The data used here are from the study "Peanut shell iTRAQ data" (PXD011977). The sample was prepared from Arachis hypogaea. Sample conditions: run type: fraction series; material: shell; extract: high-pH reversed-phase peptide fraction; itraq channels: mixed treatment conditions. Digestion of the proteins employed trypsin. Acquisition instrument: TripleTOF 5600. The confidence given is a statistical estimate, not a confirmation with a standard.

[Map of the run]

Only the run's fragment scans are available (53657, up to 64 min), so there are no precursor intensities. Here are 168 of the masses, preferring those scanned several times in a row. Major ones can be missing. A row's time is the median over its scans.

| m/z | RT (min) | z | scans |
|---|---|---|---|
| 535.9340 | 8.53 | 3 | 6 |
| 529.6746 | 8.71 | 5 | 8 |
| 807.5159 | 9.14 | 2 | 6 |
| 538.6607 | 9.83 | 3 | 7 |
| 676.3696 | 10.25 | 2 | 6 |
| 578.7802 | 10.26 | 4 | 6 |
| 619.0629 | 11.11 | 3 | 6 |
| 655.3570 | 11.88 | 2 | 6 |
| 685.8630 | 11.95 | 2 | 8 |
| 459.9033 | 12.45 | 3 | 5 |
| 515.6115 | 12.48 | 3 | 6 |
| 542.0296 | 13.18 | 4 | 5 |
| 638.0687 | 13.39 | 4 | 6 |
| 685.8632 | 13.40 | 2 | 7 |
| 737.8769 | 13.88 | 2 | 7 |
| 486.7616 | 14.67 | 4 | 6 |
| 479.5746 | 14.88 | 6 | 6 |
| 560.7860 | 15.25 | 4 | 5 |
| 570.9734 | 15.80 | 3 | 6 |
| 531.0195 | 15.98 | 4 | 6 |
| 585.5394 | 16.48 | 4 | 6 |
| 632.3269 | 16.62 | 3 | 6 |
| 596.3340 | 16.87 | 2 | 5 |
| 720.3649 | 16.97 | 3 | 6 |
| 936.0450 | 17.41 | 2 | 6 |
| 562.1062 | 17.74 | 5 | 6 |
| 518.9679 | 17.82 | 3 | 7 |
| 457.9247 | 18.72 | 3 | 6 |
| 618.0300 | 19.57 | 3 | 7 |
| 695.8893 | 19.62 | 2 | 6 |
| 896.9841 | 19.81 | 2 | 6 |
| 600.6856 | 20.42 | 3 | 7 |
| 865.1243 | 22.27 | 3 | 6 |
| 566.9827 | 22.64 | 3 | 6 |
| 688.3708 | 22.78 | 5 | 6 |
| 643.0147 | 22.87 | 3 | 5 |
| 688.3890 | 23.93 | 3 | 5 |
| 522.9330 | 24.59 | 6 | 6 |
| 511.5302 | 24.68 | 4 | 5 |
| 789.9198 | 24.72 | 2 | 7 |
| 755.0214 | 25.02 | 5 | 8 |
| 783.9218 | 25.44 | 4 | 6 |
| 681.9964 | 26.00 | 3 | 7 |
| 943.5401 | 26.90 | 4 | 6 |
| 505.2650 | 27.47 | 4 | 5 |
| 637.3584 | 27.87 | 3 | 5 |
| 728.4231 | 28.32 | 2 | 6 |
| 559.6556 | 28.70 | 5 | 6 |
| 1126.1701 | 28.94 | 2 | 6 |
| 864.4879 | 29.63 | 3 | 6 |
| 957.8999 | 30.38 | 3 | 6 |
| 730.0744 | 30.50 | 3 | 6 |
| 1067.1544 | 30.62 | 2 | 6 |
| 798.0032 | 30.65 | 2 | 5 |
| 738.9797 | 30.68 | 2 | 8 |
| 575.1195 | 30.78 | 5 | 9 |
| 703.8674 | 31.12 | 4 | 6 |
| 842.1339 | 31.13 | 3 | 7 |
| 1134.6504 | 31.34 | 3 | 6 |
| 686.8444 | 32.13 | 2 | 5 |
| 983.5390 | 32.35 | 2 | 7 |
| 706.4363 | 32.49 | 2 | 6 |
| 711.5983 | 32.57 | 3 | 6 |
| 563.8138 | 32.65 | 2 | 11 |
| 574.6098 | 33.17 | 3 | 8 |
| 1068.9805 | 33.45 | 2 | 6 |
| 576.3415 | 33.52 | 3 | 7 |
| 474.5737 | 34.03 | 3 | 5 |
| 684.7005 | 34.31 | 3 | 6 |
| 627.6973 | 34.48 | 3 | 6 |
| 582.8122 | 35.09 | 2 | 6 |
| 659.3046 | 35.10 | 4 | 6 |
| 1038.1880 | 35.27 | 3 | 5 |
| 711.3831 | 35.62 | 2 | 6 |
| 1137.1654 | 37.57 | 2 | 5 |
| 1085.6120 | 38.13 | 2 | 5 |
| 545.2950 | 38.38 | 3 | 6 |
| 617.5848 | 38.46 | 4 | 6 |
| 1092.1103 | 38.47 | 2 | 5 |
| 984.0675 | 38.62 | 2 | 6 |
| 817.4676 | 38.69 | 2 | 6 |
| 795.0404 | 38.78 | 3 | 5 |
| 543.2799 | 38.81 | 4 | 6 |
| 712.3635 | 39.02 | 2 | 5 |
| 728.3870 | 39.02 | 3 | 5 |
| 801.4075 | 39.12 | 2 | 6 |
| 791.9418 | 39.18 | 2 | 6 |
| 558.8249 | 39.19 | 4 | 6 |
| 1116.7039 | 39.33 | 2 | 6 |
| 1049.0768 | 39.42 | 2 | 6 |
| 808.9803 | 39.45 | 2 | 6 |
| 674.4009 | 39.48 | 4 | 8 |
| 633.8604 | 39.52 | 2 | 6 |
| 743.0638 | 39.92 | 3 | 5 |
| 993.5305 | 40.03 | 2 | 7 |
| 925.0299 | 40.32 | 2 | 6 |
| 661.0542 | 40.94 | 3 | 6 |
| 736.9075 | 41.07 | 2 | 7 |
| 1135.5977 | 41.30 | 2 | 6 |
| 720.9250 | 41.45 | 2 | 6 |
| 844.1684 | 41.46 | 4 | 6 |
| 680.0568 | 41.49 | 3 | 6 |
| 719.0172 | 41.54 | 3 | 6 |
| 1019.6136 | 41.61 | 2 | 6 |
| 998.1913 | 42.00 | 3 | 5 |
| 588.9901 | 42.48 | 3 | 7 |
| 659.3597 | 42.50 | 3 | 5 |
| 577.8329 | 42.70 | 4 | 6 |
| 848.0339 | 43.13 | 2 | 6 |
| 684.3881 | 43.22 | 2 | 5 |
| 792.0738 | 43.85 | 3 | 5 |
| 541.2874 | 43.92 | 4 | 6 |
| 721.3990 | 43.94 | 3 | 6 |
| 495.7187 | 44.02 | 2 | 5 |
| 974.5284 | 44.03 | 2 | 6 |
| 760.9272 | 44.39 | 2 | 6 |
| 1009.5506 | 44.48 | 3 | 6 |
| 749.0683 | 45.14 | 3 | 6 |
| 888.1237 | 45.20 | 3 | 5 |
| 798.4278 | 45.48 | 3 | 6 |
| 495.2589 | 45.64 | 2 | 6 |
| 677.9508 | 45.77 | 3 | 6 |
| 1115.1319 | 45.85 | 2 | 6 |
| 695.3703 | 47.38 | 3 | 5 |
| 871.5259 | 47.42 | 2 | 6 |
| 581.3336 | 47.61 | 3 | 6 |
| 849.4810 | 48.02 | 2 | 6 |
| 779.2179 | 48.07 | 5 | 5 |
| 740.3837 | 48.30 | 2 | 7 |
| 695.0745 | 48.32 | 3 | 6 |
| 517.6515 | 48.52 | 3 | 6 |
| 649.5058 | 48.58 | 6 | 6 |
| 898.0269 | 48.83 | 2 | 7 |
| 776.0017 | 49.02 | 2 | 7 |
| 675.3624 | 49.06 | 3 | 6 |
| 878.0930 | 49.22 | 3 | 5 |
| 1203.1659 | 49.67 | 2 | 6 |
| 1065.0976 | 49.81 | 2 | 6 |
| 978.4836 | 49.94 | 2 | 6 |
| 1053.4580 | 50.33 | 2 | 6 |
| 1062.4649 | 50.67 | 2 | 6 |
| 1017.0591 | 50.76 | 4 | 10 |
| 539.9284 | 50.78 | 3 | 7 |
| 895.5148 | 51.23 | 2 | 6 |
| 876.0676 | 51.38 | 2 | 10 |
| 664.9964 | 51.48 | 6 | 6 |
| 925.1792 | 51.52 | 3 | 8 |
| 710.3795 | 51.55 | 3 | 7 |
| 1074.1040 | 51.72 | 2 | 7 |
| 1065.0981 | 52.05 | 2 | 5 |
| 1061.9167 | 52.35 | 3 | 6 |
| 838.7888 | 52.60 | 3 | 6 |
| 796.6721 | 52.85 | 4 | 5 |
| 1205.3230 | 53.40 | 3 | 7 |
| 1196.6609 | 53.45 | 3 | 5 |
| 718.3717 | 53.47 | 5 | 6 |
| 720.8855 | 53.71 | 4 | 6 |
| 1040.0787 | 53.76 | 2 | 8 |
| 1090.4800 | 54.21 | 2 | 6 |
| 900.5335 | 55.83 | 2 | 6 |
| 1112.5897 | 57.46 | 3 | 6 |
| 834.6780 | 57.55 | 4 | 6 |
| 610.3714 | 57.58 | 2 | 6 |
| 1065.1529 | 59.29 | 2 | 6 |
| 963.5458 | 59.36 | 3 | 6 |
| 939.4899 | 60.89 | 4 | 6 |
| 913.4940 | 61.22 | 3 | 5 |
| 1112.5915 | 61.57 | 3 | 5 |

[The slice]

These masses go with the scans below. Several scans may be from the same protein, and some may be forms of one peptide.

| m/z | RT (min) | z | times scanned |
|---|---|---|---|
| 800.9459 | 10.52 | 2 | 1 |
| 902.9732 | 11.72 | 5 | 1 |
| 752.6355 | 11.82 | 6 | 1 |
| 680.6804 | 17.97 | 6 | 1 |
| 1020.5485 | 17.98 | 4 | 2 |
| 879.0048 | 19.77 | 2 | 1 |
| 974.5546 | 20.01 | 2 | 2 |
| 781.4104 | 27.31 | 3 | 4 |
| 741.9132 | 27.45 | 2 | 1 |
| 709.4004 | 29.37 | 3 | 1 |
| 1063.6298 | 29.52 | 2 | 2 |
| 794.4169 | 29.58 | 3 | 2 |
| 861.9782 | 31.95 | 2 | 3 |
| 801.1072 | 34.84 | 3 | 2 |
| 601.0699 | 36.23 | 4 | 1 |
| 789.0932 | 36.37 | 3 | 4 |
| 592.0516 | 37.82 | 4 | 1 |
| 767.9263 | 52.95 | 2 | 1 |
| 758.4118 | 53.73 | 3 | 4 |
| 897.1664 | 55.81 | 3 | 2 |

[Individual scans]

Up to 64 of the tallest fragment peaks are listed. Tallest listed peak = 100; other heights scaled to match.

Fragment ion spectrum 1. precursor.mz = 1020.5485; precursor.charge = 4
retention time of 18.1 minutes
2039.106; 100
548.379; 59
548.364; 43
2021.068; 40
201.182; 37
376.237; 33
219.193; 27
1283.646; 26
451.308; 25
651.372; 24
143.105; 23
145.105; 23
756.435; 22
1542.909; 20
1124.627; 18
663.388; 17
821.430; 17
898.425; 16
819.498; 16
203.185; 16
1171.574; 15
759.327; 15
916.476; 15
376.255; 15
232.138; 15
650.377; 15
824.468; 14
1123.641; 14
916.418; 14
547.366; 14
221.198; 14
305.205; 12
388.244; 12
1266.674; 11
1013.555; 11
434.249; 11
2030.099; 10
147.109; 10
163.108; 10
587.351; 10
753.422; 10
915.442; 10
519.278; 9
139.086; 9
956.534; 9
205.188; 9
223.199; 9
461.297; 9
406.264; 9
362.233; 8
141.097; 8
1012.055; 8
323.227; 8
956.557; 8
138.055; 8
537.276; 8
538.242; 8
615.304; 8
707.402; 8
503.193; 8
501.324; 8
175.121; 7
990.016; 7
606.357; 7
What each peak is:
451.31: y1
548.36: y2
663.39: y3
819.50: y5
376.26: b1
587.35: b3
956.56: b7
1013.56: b8
1542.91: b10
2030.10: b15
First choice: (+304.21)-APNLANAGPK(+304.21)PESSSIAQDDEDVDETGVDPK(+304.21) [0.90]

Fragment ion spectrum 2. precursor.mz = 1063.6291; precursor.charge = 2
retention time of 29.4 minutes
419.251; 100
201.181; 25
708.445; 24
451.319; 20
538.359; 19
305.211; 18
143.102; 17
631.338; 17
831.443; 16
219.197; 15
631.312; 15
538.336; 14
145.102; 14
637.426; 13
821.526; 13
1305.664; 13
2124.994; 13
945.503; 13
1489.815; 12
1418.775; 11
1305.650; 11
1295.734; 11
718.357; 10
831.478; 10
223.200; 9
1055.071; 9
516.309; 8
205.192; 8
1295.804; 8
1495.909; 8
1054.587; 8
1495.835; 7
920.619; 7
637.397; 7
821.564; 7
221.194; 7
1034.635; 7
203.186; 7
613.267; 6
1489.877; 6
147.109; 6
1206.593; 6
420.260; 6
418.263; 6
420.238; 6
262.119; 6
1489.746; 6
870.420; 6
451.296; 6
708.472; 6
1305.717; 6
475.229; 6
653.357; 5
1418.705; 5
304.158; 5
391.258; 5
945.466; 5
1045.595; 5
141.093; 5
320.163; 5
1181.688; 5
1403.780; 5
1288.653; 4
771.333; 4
What each peak is:
451.32: y1
538.36: y2
637.43: y3
708.45: y4
821.53: y5
920.62: y6
1034.64: y7
419.25: b1
516.31: b2
631.34: b3
718.36: b4
831.44: b5
945.50: b6
1206.59: b8
1305.66: b9
1418.78: b10
1489.82: b11
1288.65: b9-NH3
391.26: a1
1054.59: prec-H2O(2+)
262.12: int NF
475.23: int NFNV
305.21: whole tag
First choice: (+304.21)-NPDSINFNVIAVSK(+304.21) [0.99]

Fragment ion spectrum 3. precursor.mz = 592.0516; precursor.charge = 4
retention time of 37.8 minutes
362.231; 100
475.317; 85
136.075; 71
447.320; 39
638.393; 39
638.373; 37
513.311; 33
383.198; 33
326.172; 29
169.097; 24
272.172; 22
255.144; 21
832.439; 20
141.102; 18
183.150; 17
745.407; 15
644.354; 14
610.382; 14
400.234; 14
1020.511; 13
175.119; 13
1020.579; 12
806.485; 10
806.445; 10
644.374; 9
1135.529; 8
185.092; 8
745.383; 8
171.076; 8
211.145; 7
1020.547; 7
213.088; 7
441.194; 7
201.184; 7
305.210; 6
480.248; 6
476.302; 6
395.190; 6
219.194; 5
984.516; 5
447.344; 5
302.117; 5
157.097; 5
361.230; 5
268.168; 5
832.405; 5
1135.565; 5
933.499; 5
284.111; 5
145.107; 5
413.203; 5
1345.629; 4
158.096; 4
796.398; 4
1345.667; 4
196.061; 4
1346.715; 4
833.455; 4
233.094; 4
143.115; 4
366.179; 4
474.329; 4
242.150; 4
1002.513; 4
What each peak is:
175.12: y1
272.17: y2
400.23: y3
513.31: y4
644.35: y5
745.41: y6
832.44: y7
933.50: y8
1020.51: y9
1135.53: y10
1345.67: y12
1002.51: y18(2+)
362.23: b1
475.32: b2
638.37: b3
806.49: b5
1020.58: b7
255.14: y2-NH3
383.20: y3-NH3
447.32: a2
610.38: a3
141.10: int PA-CO
169.10: int PA
183.15: int PL-CO
185.09: int DP-CO
211.15: int PL
213.09: int DP
233.09: int TM
242.15: int LQ
326.17: int DPL
413.20: int PLDS
441.19: int DPLD
480.25: int PAVDP
136.08: imm Y
305.21: whole tag
First choice: (+304.21)-GIYPAVDPLDSTSTMLQPR [0.99]

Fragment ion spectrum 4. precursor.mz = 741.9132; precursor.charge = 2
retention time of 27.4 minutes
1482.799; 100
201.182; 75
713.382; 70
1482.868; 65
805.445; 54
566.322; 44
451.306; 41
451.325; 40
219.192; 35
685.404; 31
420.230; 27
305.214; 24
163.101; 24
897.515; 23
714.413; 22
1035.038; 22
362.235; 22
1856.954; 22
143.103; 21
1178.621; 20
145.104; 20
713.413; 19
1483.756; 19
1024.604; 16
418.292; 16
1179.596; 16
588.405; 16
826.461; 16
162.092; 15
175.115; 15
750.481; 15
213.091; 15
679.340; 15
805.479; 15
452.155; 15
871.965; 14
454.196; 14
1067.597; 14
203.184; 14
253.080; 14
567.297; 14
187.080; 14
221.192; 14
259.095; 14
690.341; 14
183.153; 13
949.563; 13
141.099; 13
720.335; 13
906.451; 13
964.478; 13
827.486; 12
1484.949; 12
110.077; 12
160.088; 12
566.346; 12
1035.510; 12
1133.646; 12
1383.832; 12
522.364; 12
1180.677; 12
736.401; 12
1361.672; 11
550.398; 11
What each peak is: nothing assigned
First choice: no peptide assigned

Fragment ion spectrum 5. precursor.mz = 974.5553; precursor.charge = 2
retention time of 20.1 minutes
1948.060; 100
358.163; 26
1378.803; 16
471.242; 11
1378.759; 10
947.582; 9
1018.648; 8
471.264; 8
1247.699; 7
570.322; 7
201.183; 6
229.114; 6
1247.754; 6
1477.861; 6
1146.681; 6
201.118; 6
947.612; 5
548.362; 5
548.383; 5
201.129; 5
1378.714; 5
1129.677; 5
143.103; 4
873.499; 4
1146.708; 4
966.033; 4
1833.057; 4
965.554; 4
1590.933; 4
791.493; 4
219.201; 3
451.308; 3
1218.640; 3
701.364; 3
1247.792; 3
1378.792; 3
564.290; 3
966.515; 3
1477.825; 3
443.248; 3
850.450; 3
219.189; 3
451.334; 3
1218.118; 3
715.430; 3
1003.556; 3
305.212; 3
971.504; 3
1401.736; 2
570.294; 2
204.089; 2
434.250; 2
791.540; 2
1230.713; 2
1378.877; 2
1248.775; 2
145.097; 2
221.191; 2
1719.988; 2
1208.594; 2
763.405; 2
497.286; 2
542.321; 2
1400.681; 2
What each peak is:
548.36: y2
791.49: y4
947.58: y6
1018.65: y7
1146.68: y8
1247.75: y9
1378.79: y10
1477.86: y11
1590.93: y12
1719.99: y13
1833.06: y14
229.11: b2
358.16: b3
471.24: b4
570.32: b5
701.36: b6
1129.68: y8-NH3
1230.71: y9-NH3
542.32: a5
965.55: prec-H2O(2+)
966.03: prec-NH3(2+)
305.21: whole tag
First choice: DIELVMTQAGVSRPK(+304.21) [0.99]

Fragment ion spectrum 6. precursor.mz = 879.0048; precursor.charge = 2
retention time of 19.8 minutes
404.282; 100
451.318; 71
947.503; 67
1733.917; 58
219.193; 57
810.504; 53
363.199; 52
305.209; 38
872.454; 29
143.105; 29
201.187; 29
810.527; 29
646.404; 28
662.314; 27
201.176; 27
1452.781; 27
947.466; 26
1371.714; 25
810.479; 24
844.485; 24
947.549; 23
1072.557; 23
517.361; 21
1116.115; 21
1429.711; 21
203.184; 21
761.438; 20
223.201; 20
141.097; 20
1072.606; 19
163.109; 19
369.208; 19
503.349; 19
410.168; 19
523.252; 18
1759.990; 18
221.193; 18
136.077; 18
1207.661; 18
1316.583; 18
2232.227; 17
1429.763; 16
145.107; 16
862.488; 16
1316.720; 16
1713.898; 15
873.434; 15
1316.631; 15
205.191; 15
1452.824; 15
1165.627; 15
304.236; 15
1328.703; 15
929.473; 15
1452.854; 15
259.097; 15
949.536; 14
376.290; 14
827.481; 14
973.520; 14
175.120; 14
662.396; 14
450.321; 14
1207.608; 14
What each peak is:
451.32: y1
810.50: y4
404.28: b1
517.36: b2
646.40: b3
947.50: b6
1207.61: b8
929.47: b6-H2O
376.29: a1
136.08: imm Y
First choice: (+304.21)-VLEGEDPYVK(+304.21) [0.99]

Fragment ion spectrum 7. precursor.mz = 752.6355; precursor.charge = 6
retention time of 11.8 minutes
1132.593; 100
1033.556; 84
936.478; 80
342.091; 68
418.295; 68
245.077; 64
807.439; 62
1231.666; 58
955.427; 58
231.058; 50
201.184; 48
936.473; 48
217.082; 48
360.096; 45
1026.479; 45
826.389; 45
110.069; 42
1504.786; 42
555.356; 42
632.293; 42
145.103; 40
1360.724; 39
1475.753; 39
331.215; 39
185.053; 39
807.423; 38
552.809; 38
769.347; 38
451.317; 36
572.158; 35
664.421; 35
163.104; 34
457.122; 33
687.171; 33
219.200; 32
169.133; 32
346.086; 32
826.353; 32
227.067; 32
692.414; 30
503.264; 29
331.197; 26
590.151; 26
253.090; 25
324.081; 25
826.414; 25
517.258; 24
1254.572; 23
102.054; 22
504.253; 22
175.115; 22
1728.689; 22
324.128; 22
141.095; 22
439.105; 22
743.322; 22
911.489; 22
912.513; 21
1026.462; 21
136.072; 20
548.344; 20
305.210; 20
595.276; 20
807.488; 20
What each peak is:
331.22: y3
503.26: y5
632.29: y6
769.35: y7
826.39: y8
955.43: y9
1026.46: y10
1254.57: y12
1728.69: y16
418.30: b1
555.36: b2
692.41: b3
807.44: b4
936.48: b5
1033.56: b6
1132.59: b7
1231.67: b8
1360.72: b9
1475.75: b10
664.42: a3
217.08: int DE-CO
227.07: int DE-H2O
245.08: int DE
324.13: int EGH
346.09: int DDD
102.05: imm E
110.07: imm H
305.21: whole tag
First choice: (+304.21)-IHHDEPVVEDDEDDEDDDDEDDEDDDIAEGHEGDVGR [0.99]

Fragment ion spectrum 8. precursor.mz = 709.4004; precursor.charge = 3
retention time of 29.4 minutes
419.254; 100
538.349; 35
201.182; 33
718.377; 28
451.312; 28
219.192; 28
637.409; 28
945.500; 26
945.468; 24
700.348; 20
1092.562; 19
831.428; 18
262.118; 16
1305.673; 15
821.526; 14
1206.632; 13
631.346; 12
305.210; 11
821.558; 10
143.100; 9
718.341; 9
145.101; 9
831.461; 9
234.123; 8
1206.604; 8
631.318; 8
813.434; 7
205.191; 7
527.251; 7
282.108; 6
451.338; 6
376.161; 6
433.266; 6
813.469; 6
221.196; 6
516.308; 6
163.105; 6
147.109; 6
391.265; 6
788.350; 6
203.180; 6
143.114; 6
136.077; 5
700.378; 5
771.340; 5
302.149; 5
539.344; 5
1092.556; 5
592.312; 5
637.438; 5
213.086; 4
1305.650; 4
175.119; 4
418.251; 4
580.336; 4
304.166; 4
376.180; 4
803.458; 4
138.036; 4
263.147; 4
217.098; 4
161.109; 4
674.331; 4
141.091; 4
Same neutral mass as scan 2, in a different charge state and at about the same time. The peaks in common include that scan's b3, b5, b6, b8, b9, y1, y2 and y5.
What each peak is:
451.31: y1
538.35: y2
637.41: y3
821.53: y5
419.25: b1
516.31: b2
631.35: b3
718.38: b4
831.46: b5
945.50: b6
1092.56: b7
1206.60: b8
1305.67: b9
700.35: b4-H2O
813.43: b5-H2O
391.27: a1
803.46: a5
213.09: int PD
234.12: int NF-CO
262.12: int NF
376.16: int NFN
305.21: whole tag
First choice: (+304.21)-NPDSINFNVIAVSK(+304.21) [0.99]

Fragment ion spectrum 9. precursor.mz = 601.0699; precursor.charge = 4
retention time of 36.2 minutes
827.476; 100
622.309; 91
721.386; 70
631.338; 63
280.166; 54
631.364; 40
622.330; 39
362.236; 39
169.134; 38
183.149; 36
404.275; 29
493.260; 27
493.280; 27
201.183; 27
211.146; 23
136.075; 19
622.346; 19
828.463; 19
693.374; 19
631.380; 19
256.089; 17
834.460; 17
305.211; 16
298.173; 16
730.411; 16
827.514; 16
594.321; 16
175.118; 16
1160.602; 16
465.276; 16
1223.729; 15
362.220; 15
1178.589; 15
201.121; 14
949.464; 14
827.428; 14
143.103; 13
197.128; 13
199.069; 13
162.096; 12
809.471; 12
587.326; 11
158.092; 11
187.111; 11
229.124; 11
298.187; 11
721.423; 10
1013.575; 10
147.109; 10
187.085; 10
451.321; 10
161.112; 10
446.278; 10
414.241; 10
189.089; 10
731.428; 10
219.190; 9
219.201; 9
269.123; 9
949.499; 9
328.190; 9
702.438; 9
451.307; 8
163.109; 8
What each peak is:
175.12: y1
446.28: y4
631.36: y7
730.41: y8
827.48: y9
414.24: y9(2+)
1013.58: y11
1223.73: y13
362.24: b1
493.28: b2
622.31: b3
721.39: b4
834.46: b5
949.50: b6
1178.59: b9
158.09: y1-NH3
809.47: y9-H2O
1160.60: b9-H2O
465.28: a2
594.32: a3
169.13: int VP-CO
183.15: int PL-CO
197.13: int VP
211.15: int PL
328.19: int VID
305.21: whole tag
First choice: (+304.21)-GMEVIDTGAPLSVPVGGATLGR [0.99]

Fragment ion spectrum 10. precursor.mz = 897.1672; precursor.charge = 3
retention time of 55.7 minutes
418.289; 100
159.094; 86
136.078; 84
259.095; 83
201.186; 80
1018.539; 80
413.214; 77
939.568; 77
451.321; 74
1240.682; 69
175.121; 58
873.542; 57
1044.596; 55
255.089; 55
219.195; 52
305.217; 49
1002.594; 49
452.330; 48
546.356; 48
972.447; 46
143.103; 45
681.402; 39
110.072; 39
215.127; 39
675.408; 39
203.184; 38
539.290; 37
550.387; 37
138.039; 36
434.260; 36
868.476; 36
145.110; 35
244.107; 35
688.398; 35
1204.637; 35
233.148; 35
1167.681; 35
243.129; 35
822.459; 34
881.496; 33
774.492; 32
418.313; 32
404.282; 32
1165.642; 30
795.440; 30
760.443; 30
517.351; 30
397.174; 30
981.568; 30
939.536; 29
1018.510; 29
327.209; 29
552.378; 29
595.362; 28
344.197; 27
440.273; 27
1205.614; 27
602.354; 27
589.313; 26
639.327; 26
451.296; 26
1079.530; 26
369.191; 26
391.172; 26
What each peak is:
175.12: y1
939.57: y9
1167.68: y11
404.28: b1
760.44: b4
873.54: b5
1002.59: b6
1165.64: b7
136.08: imm Y
305.22: whole tag
First choice: (+304.21)-VVEQLEYQGTAEVPELAALGLR [0.90]

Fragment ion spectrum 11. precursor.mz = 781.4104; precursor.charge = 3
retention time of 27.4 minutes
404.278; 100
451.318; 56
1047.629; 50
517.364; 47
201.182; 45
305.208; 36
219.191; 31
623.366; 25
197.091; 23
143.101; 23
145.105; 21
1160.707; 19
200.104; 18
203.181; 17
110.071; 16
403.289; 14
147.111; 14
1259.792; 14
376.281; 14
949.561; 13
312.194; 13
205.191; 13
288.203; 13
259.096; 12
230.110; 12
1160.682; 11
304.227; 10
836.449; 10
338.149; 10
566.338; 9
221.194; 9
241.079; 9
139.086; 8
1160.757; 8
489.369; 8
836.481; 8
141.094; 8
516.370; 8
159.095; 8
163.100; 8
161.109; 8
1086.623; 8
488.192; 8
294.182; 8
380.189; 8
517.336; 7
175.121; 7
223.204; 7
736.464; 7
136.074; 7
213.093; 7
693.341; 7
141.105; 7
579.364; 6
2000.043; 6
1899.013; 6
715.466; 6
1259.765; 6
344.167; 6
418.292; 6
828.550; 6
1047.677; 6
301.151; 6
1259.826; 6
What each peak is:
451.32: y1
836.48: y4
949.56: y5
1086.62: y6
1899.01: y13
2000.04: y14
197.09: b2-H2O
110.07: imm H
First choice: (+42.01)-TAQTQEELLAEHLEQQK(+304.21) [0.90]

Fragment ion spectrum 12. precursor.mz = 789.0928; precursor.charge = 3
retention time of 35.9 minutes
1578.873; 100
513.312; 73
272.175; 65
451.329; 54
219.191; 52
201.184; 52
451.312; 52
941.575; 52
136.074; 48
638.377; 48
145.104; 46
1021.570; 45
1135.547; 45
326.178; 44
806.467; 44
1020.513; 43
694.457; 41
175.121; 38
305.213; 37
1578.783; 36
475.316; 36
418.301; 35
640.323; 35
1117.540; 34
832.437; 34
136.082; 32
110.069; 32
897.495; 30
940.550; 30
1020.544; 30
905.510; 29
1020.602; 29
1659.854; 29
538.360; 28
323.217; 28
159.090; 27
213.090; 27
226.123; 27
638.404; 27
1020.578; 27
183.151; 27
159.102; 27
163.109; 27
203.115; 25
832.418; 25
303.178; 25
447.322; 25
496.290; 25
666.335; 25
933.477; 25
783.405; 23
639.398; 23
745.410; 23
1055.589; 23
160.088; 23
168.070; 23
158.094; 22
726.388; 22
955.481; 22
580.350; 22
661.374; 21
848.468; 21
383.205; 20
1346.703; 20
Same neutral mass as scan 3, at another charge, but 2 min earlier. The peaks in common include scan 3's b7, y1, y2, y4, y6, y7, y9 and y10.
What each peak is:
175.12: y1
272.18: y2
513.31: y4
745.41: y6
832.44: y7
933.48: y8
1020.51: y9
1135.55: y10
475.32: b2
638.38: b3
806.47: b5
1020.58: b7
158.09: y1-NH3
383.21: y3-NH3
496.29: y4-NH3
1117.54: y10-H2O
447.32: a2
783.41: prec-NH3(3+)
136.07: imm Y
305.21: whole tag
First choice: (+304.21)-GIYPAVDPLDSTSTMLQPR [0.99]

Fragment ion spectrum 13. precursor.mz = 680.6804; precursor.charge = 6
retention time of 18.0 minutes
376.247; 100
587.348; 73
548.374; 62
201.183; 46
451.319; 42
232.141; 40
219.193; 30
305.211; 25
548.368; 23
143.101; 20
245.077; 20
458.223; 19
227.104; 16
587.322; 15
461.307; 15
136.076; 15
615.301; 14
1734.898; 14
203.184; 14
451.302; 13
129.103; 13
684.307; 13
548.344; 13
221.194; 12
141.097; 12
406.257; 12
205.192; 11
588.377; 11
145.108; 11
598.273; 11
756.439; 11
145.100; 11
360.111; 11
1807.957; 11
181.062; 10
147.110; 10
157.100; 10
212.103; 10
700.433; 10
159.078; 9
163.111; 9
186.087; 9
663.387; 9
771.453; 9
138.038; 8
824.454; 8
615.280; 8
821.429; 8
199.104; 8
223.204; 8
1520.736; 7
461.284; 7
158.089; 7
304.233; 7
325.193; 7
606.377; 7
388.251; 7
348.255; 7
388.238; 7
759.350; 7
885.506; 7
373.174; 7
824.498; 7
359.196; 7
The same neutral mass as scan 1, in a different charge state and at about the same time. The peaks in common include that scan's b1, b3, y1, y2 and y3.
What each peak is:
451.32: y1
548.37: y2
663.39: y3
376.25: b1
587.35: b3
700.43: b4
771.45: b5
885.51: b6
348.26: a1
305.21: whole tag
First choice: (+304.21)-APNLANAGPK(+304.21)PESSSIAQDDEDVDETGVDPK(+304.21) [0.90]

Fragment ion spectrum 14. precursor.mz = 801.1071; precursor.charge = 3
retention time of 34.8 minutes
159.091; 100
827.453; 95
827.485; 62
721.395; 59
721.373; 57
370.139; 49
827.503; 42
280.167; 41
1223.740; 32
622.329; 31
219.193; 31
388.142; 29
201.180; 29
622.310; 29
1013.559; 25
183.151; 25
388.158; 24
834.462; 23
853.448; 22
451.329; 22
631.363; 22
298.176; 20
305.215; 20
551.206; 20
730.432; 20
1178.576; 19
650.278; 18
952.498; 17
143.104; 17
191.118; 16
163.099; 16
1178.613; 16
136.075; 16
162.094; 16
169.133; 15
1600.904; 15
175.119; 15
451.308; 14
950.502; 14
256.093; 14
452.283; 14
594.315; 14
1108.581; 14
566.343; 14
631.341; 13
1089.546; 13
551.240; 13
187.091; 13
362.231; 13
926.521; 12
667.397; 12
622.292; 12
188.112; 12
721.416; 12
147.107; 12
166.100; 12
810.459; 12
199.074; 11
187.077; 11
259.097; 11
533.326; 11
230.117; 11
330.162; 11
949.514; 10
Same neutral mass as scan 9, at another charge. Shared peaks include scan 9's b5, b6, b9, y1, y7, y9, y11 and y13.
What each peak is:
175.12: y1
631.36: y7
730.43: y8
827.49: y9
1013.56: y11
1223.74: y13
362.23: b1
622.31: b3
721.40: b4
834.46: b5
949.51: b6
1178.61: b9
810.46: y9-NH3
667.40: y15-H2O(2+)
1089.55: b8-H2O
594.32: a3
230.12: int TGA
280.17: int PLS-H2O
298.18: int PLS
305.22: whole tag
First choice: (+304.21)-GMEVIDTGAPLSVPVGGATLGR [0.99]

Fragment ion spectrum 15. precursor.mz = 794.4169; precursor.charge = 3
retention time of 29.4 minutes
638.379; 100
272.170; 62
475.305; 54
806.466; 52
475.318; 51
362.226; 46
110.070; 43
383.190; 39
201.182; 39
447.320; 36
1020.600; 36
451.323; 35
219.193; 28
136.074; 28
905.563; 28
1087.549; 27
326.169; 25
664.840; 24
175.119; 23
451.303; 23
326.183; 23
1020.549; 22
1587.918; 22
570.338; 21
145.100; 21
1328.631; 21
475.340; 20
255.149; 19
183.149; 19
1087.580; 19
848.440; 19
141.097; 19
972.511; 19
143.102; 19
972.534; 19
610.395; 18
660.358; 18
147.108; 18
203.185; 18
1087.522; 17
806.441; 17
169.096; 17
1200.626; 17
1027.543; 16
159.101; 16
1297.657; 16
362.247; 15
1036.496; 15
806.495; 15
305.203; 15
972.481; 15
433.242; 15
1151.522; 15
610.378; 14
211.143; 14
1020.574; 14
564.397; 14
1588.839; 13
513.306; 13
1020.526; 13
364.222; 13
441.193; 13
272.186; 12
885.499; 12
Compared with scan 12, this peptide measures about 15.97 Da heavier. The peaks in common include that scan's b2, b3, b5, b7, y1, y2 and y4. Moved by the same mass: that scan's y9 to 1036.50, y10 to 1151.52.
What each peak is:
175.12: y1
272.17: y2
513.31: y4
660.36: y5
848.44: y7
1036.50: y9
1151.52: y10
475.32: b2
638.38: b3
806.47: b5
1020.57: b7
255.15: y2-NH3
972.51: y9-CH4SO
447.32: a2
610.40: a3
326.17: int DPL
383.19: int PAVD
441.19: int DPLD
136.07: imm Y
First choice: (+304.21)-GIYPAVDPLDSTSTM(+15.99)LQPR [0.99]

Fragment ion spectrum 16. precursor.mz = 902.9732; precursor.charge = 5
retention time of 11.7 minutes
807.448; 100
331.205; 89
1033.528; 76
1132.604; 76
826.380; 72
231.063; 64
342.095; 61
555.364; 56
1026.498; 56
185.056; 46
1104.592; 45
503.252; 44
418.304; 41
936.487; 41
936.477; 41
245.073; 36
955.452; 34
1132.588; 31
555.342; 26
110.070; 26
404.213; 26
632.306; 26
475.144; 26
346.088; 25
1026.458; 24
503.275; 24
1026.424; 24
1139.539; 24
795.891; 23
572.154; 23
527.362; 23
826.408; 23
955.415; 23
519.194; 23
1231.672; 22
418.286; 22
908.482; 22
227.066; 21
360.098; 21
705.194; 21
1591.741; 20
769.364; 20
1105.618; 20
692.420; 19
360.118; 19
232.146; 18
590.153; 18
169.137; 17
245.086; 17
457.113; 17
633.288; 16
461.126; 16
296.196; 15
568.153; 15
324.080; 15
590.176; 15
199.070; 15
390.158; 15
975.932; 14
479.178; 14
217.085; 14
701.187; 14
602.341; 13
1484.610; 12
The same neutral mass as scan 7, at another charge and at about the same time. Recurring here: scan 7's b7, b8, y5, y6, y7, y8, y9 and y10.
What each peak is:
331.21: y3
503.25: y5
632.31: y6
769.36: y7
826.38: y8
955.42: y9
1026.46: y10
1139.54: y11
1484.61: y14
418.30: b1
555.36: b2
692.42: b3
807.45: b4
936.49: b5
1033.53: b6
1132.60: b7
1231.67: b8
795.89: b11(2+)
527.36: a2
231.06: int DD
296.20: int PVV
346.09: int DDD
519.19: int HHDE
110.07: imm H
First choice: (+304.21)-IHHDEPVVEDDEDDEDDDDEDDEDDDIAEGHEGDVGR [0.99]

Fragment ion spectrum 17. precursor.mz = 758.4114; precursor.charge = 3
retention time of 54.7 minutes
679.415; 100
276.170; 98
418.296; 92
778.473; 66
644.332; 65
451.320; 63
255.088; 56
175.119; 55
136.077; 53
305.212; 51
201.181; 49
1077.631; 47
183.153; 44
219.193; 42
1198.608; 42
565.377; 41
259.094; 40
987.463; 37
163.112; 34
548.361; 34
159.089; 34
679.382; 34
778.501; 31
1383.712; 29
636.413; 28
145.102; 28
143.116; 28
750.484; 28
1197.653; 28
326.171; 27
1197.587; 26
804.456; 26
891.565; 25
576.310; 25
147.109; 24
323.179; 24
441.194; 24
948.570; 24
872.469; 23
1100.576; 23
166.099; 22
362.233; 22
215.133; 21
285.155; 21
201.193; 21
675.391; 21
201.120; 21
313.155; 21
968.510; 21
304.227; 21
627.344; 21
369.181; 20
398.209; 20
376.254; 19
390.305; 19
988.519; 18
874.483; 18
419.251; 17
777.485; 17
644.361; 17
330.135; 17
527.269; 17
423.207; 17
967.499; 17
What each peak is:
175.12: y1
276.17: y2
644.33: y6
418.30: b1
679.42: b3
778.47: b4
891.57: b5
948.57: b6
1077.63: b7
285.16: y5-H2O(2+)
390.31: a1
750.48: a4
326.17: int PID
305.21: whole tag
First choice: (+304.21)-IFNVLGEPIDNLGPVDTR [0.99]

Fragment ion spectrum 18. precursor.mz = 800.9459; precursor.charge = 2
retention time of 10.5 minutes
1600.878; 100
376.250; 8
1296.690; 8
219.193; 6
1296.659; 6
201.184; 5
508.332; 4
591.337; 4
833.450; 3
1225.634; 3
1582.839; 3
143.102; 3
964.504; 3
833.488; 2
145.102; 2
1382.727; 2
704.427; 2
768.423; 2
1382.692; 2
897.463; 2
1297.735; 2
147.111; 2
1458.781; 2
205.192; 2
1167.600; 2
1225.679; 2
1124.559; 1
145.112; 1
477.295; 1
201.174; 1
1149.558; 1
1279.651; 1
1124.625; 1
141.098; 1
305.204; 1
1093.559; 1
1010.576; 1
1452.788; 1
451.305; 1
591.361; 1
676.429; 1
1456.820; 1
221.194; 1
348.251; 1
What each peak is:
508.33: y2
768.42: y4
897.46: y5
1225.63: y8
376.25: b1
477.30: b2
591.34: b3
704.43: b4
964.50: b6
1093.56: b7
348.25: a1
676.43: a4
1600.88: prec
First choice: (+304.21)-ATNLEMEGK(+304.21) [0.99]

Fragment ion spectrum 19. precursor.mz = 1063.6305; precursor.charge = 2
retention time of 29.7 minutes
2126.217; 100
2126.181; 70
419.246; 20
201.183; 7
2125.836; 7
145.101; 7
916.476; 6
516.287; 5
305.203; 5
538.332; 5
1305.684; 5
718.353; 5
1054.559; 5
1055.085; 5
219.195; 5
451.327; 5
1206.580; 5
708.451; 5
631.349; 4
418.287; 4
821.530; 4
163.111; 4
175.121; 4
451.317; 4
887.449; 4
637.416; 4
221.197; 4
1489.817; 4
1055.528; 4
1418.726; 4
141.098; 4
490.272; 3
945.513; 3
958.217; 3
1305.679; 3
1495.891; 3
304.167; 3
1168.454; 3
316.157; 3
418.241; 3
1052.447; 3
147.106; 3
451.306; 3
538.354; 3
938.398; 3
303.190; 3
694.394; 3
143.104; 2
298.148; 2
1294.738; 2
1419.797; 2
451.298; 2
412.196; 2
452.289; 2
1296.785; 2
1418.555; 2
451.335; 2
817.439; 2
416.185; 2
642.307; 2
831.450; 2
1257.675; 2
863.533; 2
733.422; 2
The same precursor as scan 2 and at about the same time. The peaks in common include that scan's b6, b9, b11, y1, y2, y3, y4 and y5.
What each peak is:
451.32: y1
538.35: y2
637.42: y3
708.45: y4
821.53: y5
1495.89: y11
718.35: b4
831.45: b5
945.51: b6
1305.68: b9
1489.82: b11
1055.09: prec-NH3(2+)
First choice: (+304.21)-NPDSINFNVIAVSK(+304.21) [0.90]

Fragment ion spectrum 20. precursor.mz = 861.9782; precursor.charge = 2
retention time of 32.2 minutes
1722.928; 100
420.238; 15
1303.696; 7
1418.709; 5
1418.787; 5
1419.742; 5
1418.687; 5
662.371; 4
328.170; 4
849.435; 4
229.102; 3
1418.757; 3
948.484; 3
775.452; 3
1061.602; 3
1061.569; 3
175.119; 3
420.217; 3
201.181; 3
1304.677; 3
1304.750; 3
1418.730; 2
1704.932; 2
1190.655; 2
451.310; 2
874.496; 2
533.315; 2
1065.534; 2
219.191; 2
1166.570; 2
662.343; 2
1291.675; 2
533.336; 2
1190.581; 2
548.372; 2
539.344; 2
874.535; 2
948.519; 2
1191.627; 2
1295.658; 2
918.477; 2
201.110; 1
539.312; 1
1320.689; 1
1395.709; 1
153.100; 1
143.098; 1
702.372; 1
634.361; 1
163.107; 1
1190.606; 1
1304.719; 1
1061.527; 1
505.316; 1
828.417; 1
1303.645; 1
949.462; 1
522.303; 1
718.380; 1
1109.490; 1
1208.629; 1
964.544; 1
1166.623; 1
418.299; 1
What each peak is:
175.12: y1
718.38: y7
849.44: y8
948.48: y9
1061.57: y10
1190.61: y11
1303.70: y12
420.24: b1
533.32: b2
662.37: b3
775.45: b4
874.54: b5
634.36: a3
1722.93: prec
First choice: (+304.21)-DIELVMTQAGVSR [0.99]

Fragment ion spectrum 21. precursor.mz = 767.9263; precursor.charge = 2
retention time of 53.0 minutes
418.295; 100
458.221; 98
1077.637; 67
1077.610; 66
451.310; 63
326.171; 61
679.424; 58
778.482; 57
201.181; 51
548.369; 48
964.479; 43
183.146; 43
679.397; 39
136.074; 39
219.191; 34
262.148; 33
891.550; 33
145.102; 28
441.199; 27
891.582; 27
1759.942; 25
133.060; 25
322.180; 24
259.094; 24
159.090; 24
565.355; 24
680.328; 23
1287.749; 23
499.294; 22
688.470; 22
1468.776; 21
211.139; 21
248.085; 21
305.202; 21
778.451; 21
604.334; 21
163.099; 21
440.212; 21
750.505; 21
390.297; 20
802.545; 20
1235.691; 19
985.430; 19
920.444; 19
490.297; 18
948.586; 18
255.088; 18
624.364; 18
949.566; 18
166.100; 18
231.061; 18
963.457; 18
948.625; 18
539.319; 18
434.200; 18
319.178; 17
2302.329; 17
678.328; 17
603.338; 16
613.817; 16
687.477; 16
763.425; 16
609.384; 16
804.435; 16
Compared with scan 17, the neutral mass is about 738.37 Da lighter. Shared peaks include that scan's b1, b4, b5, b6 and b7.
What each peak is:
133.06: y1
248.09: y2
458.22: y4
418.30: b1
565.36: b2
679.40: b3
778.48: b4
891.55: b5
948.59: b6
1077.64: b7
1287.75: b9
231.06: y2-NH3
440.21: y4-H2O
441.20: y4-NH3
390.30: a1
326.17: int PID
First choice: (+304.21)-IFNVLGEPIDN [0.99]

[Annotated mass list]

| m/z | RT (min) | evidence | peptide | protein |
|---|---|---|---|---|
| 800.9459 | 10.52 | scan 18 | (+304.21)-ATNLEMEGK(+304.21) | atpB |
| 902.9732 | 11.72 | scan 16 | (+304.21)-IHHDEPVVEDDEDDEDDDDEDDEDDDIAEGHEGDVGR | a variant or close relative of NAC-A/B domain-containing protein (A0A445B167) |
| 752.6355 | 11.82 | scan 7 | (+304.21)-IHHDEPVVEDDEDDEDDDDEDDEDDDIAEGHEGDVGR | a variant or close relative of NAC-A/B domain-containing protein (A0A445B167) |
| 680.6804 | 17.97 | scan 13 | (+304.21)-APNLANAGPK(+304.21)PESSSIAQDDEDVDETGVDPK(+304.21) | a variant or close relative of NAC-A/B domain-containing protein (A0A445B167) |
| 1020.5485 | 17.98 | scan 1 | (+304.21)-APNLANAGPK(+304.21)PESSSIAQDDEDVDETGVDPK(+304.21) | a variant or close relative of NAC-A/B domain-containing protein (A0A445B167) |
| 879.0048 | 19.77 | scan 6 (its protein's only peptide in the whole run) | (+304.21)-VLEGEDPYVK(+304.21) | Apyrase (A0A445CT59) (rests on one peptide) |
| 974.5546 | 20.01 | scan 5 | DIELVMTQAGVSRPK(+304.21) | NAC-A/B domain-containing protein (A0A445B167) |
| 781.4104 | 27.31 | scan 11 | (+42.01)-TAQTQEELLAEHLEQQK(+304.21) | NAC-A/B domain-containing protein (A0A445B167) |
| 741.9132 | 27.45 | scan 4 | not assigned | - |
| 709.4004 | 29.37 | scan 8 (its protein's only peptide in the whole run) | (+304.21)-NPDSINFNVIAVSK(+304.21) | Ubiquitin carboxyl-terminal hydrolase (A0A444WUD8) (rests on one peptide) |
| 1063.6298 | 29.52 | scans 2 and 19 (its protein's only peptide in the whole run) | (+304.21)-NPDSINFNVIAVSK(+304.21) | Ubiquitin carboxyl-terminal hydrolase (A0A444WUD8) (rests on one peptide) |
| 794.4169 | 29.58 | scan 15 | (+304.21)-GIYPAVDPLDSTSTM(+15.99)LQPR | atpB |
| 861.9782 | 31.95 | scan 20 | (+304.21)-DIELVMTQAGVSR | NAC-A/B domain-containing protein (A0A445B167) |
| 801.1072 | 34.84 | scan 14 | (+304.21)-GMEVIDTGAPLSVPVGGATLGR | atpB |
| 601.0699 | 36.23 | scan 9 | (+304.21)-GMEVIDTGAPLSVPVGGATLGR | atpB |
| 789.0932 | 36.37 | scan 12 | (+304.21)-GIYPAVDPLDSTSTMLQPR | atpB |
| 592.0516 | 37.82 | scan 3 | (+304.21)-GIYPAVDPLDSTSTMLQPR | atpB |
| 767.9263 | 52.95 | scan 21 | (+304.21)-IFNVLGEPIDN | atpB |
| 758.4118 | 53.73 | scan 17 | (+304.21)-IFNVLGEPIDNLGPVDTR | atpB |
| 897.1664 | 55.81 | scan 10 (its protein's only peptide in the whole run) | (+304.21)-VVEQLEYQGTAEVPELAALGLR | Ataxin-10 domain-containing protein (A0A444ZLR0) (rests on one peptide) |

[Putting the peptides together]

- Scans 1, 5, 7, 11, 13, 16 and 20: 5 peptides of NAC-A/B domain-containing protein (Ahy_A10g046983, A0A445B167) or of its close relatives.
- Scans 3, 9, 12, 14, 15, 17, 18 and 21: 5 peptides of ATP synthase subunit beta, chloroplastic (atpB, A0A191UJ49). These scans cover residues 88-127, 360-378 and 487-495 of its 498 residues.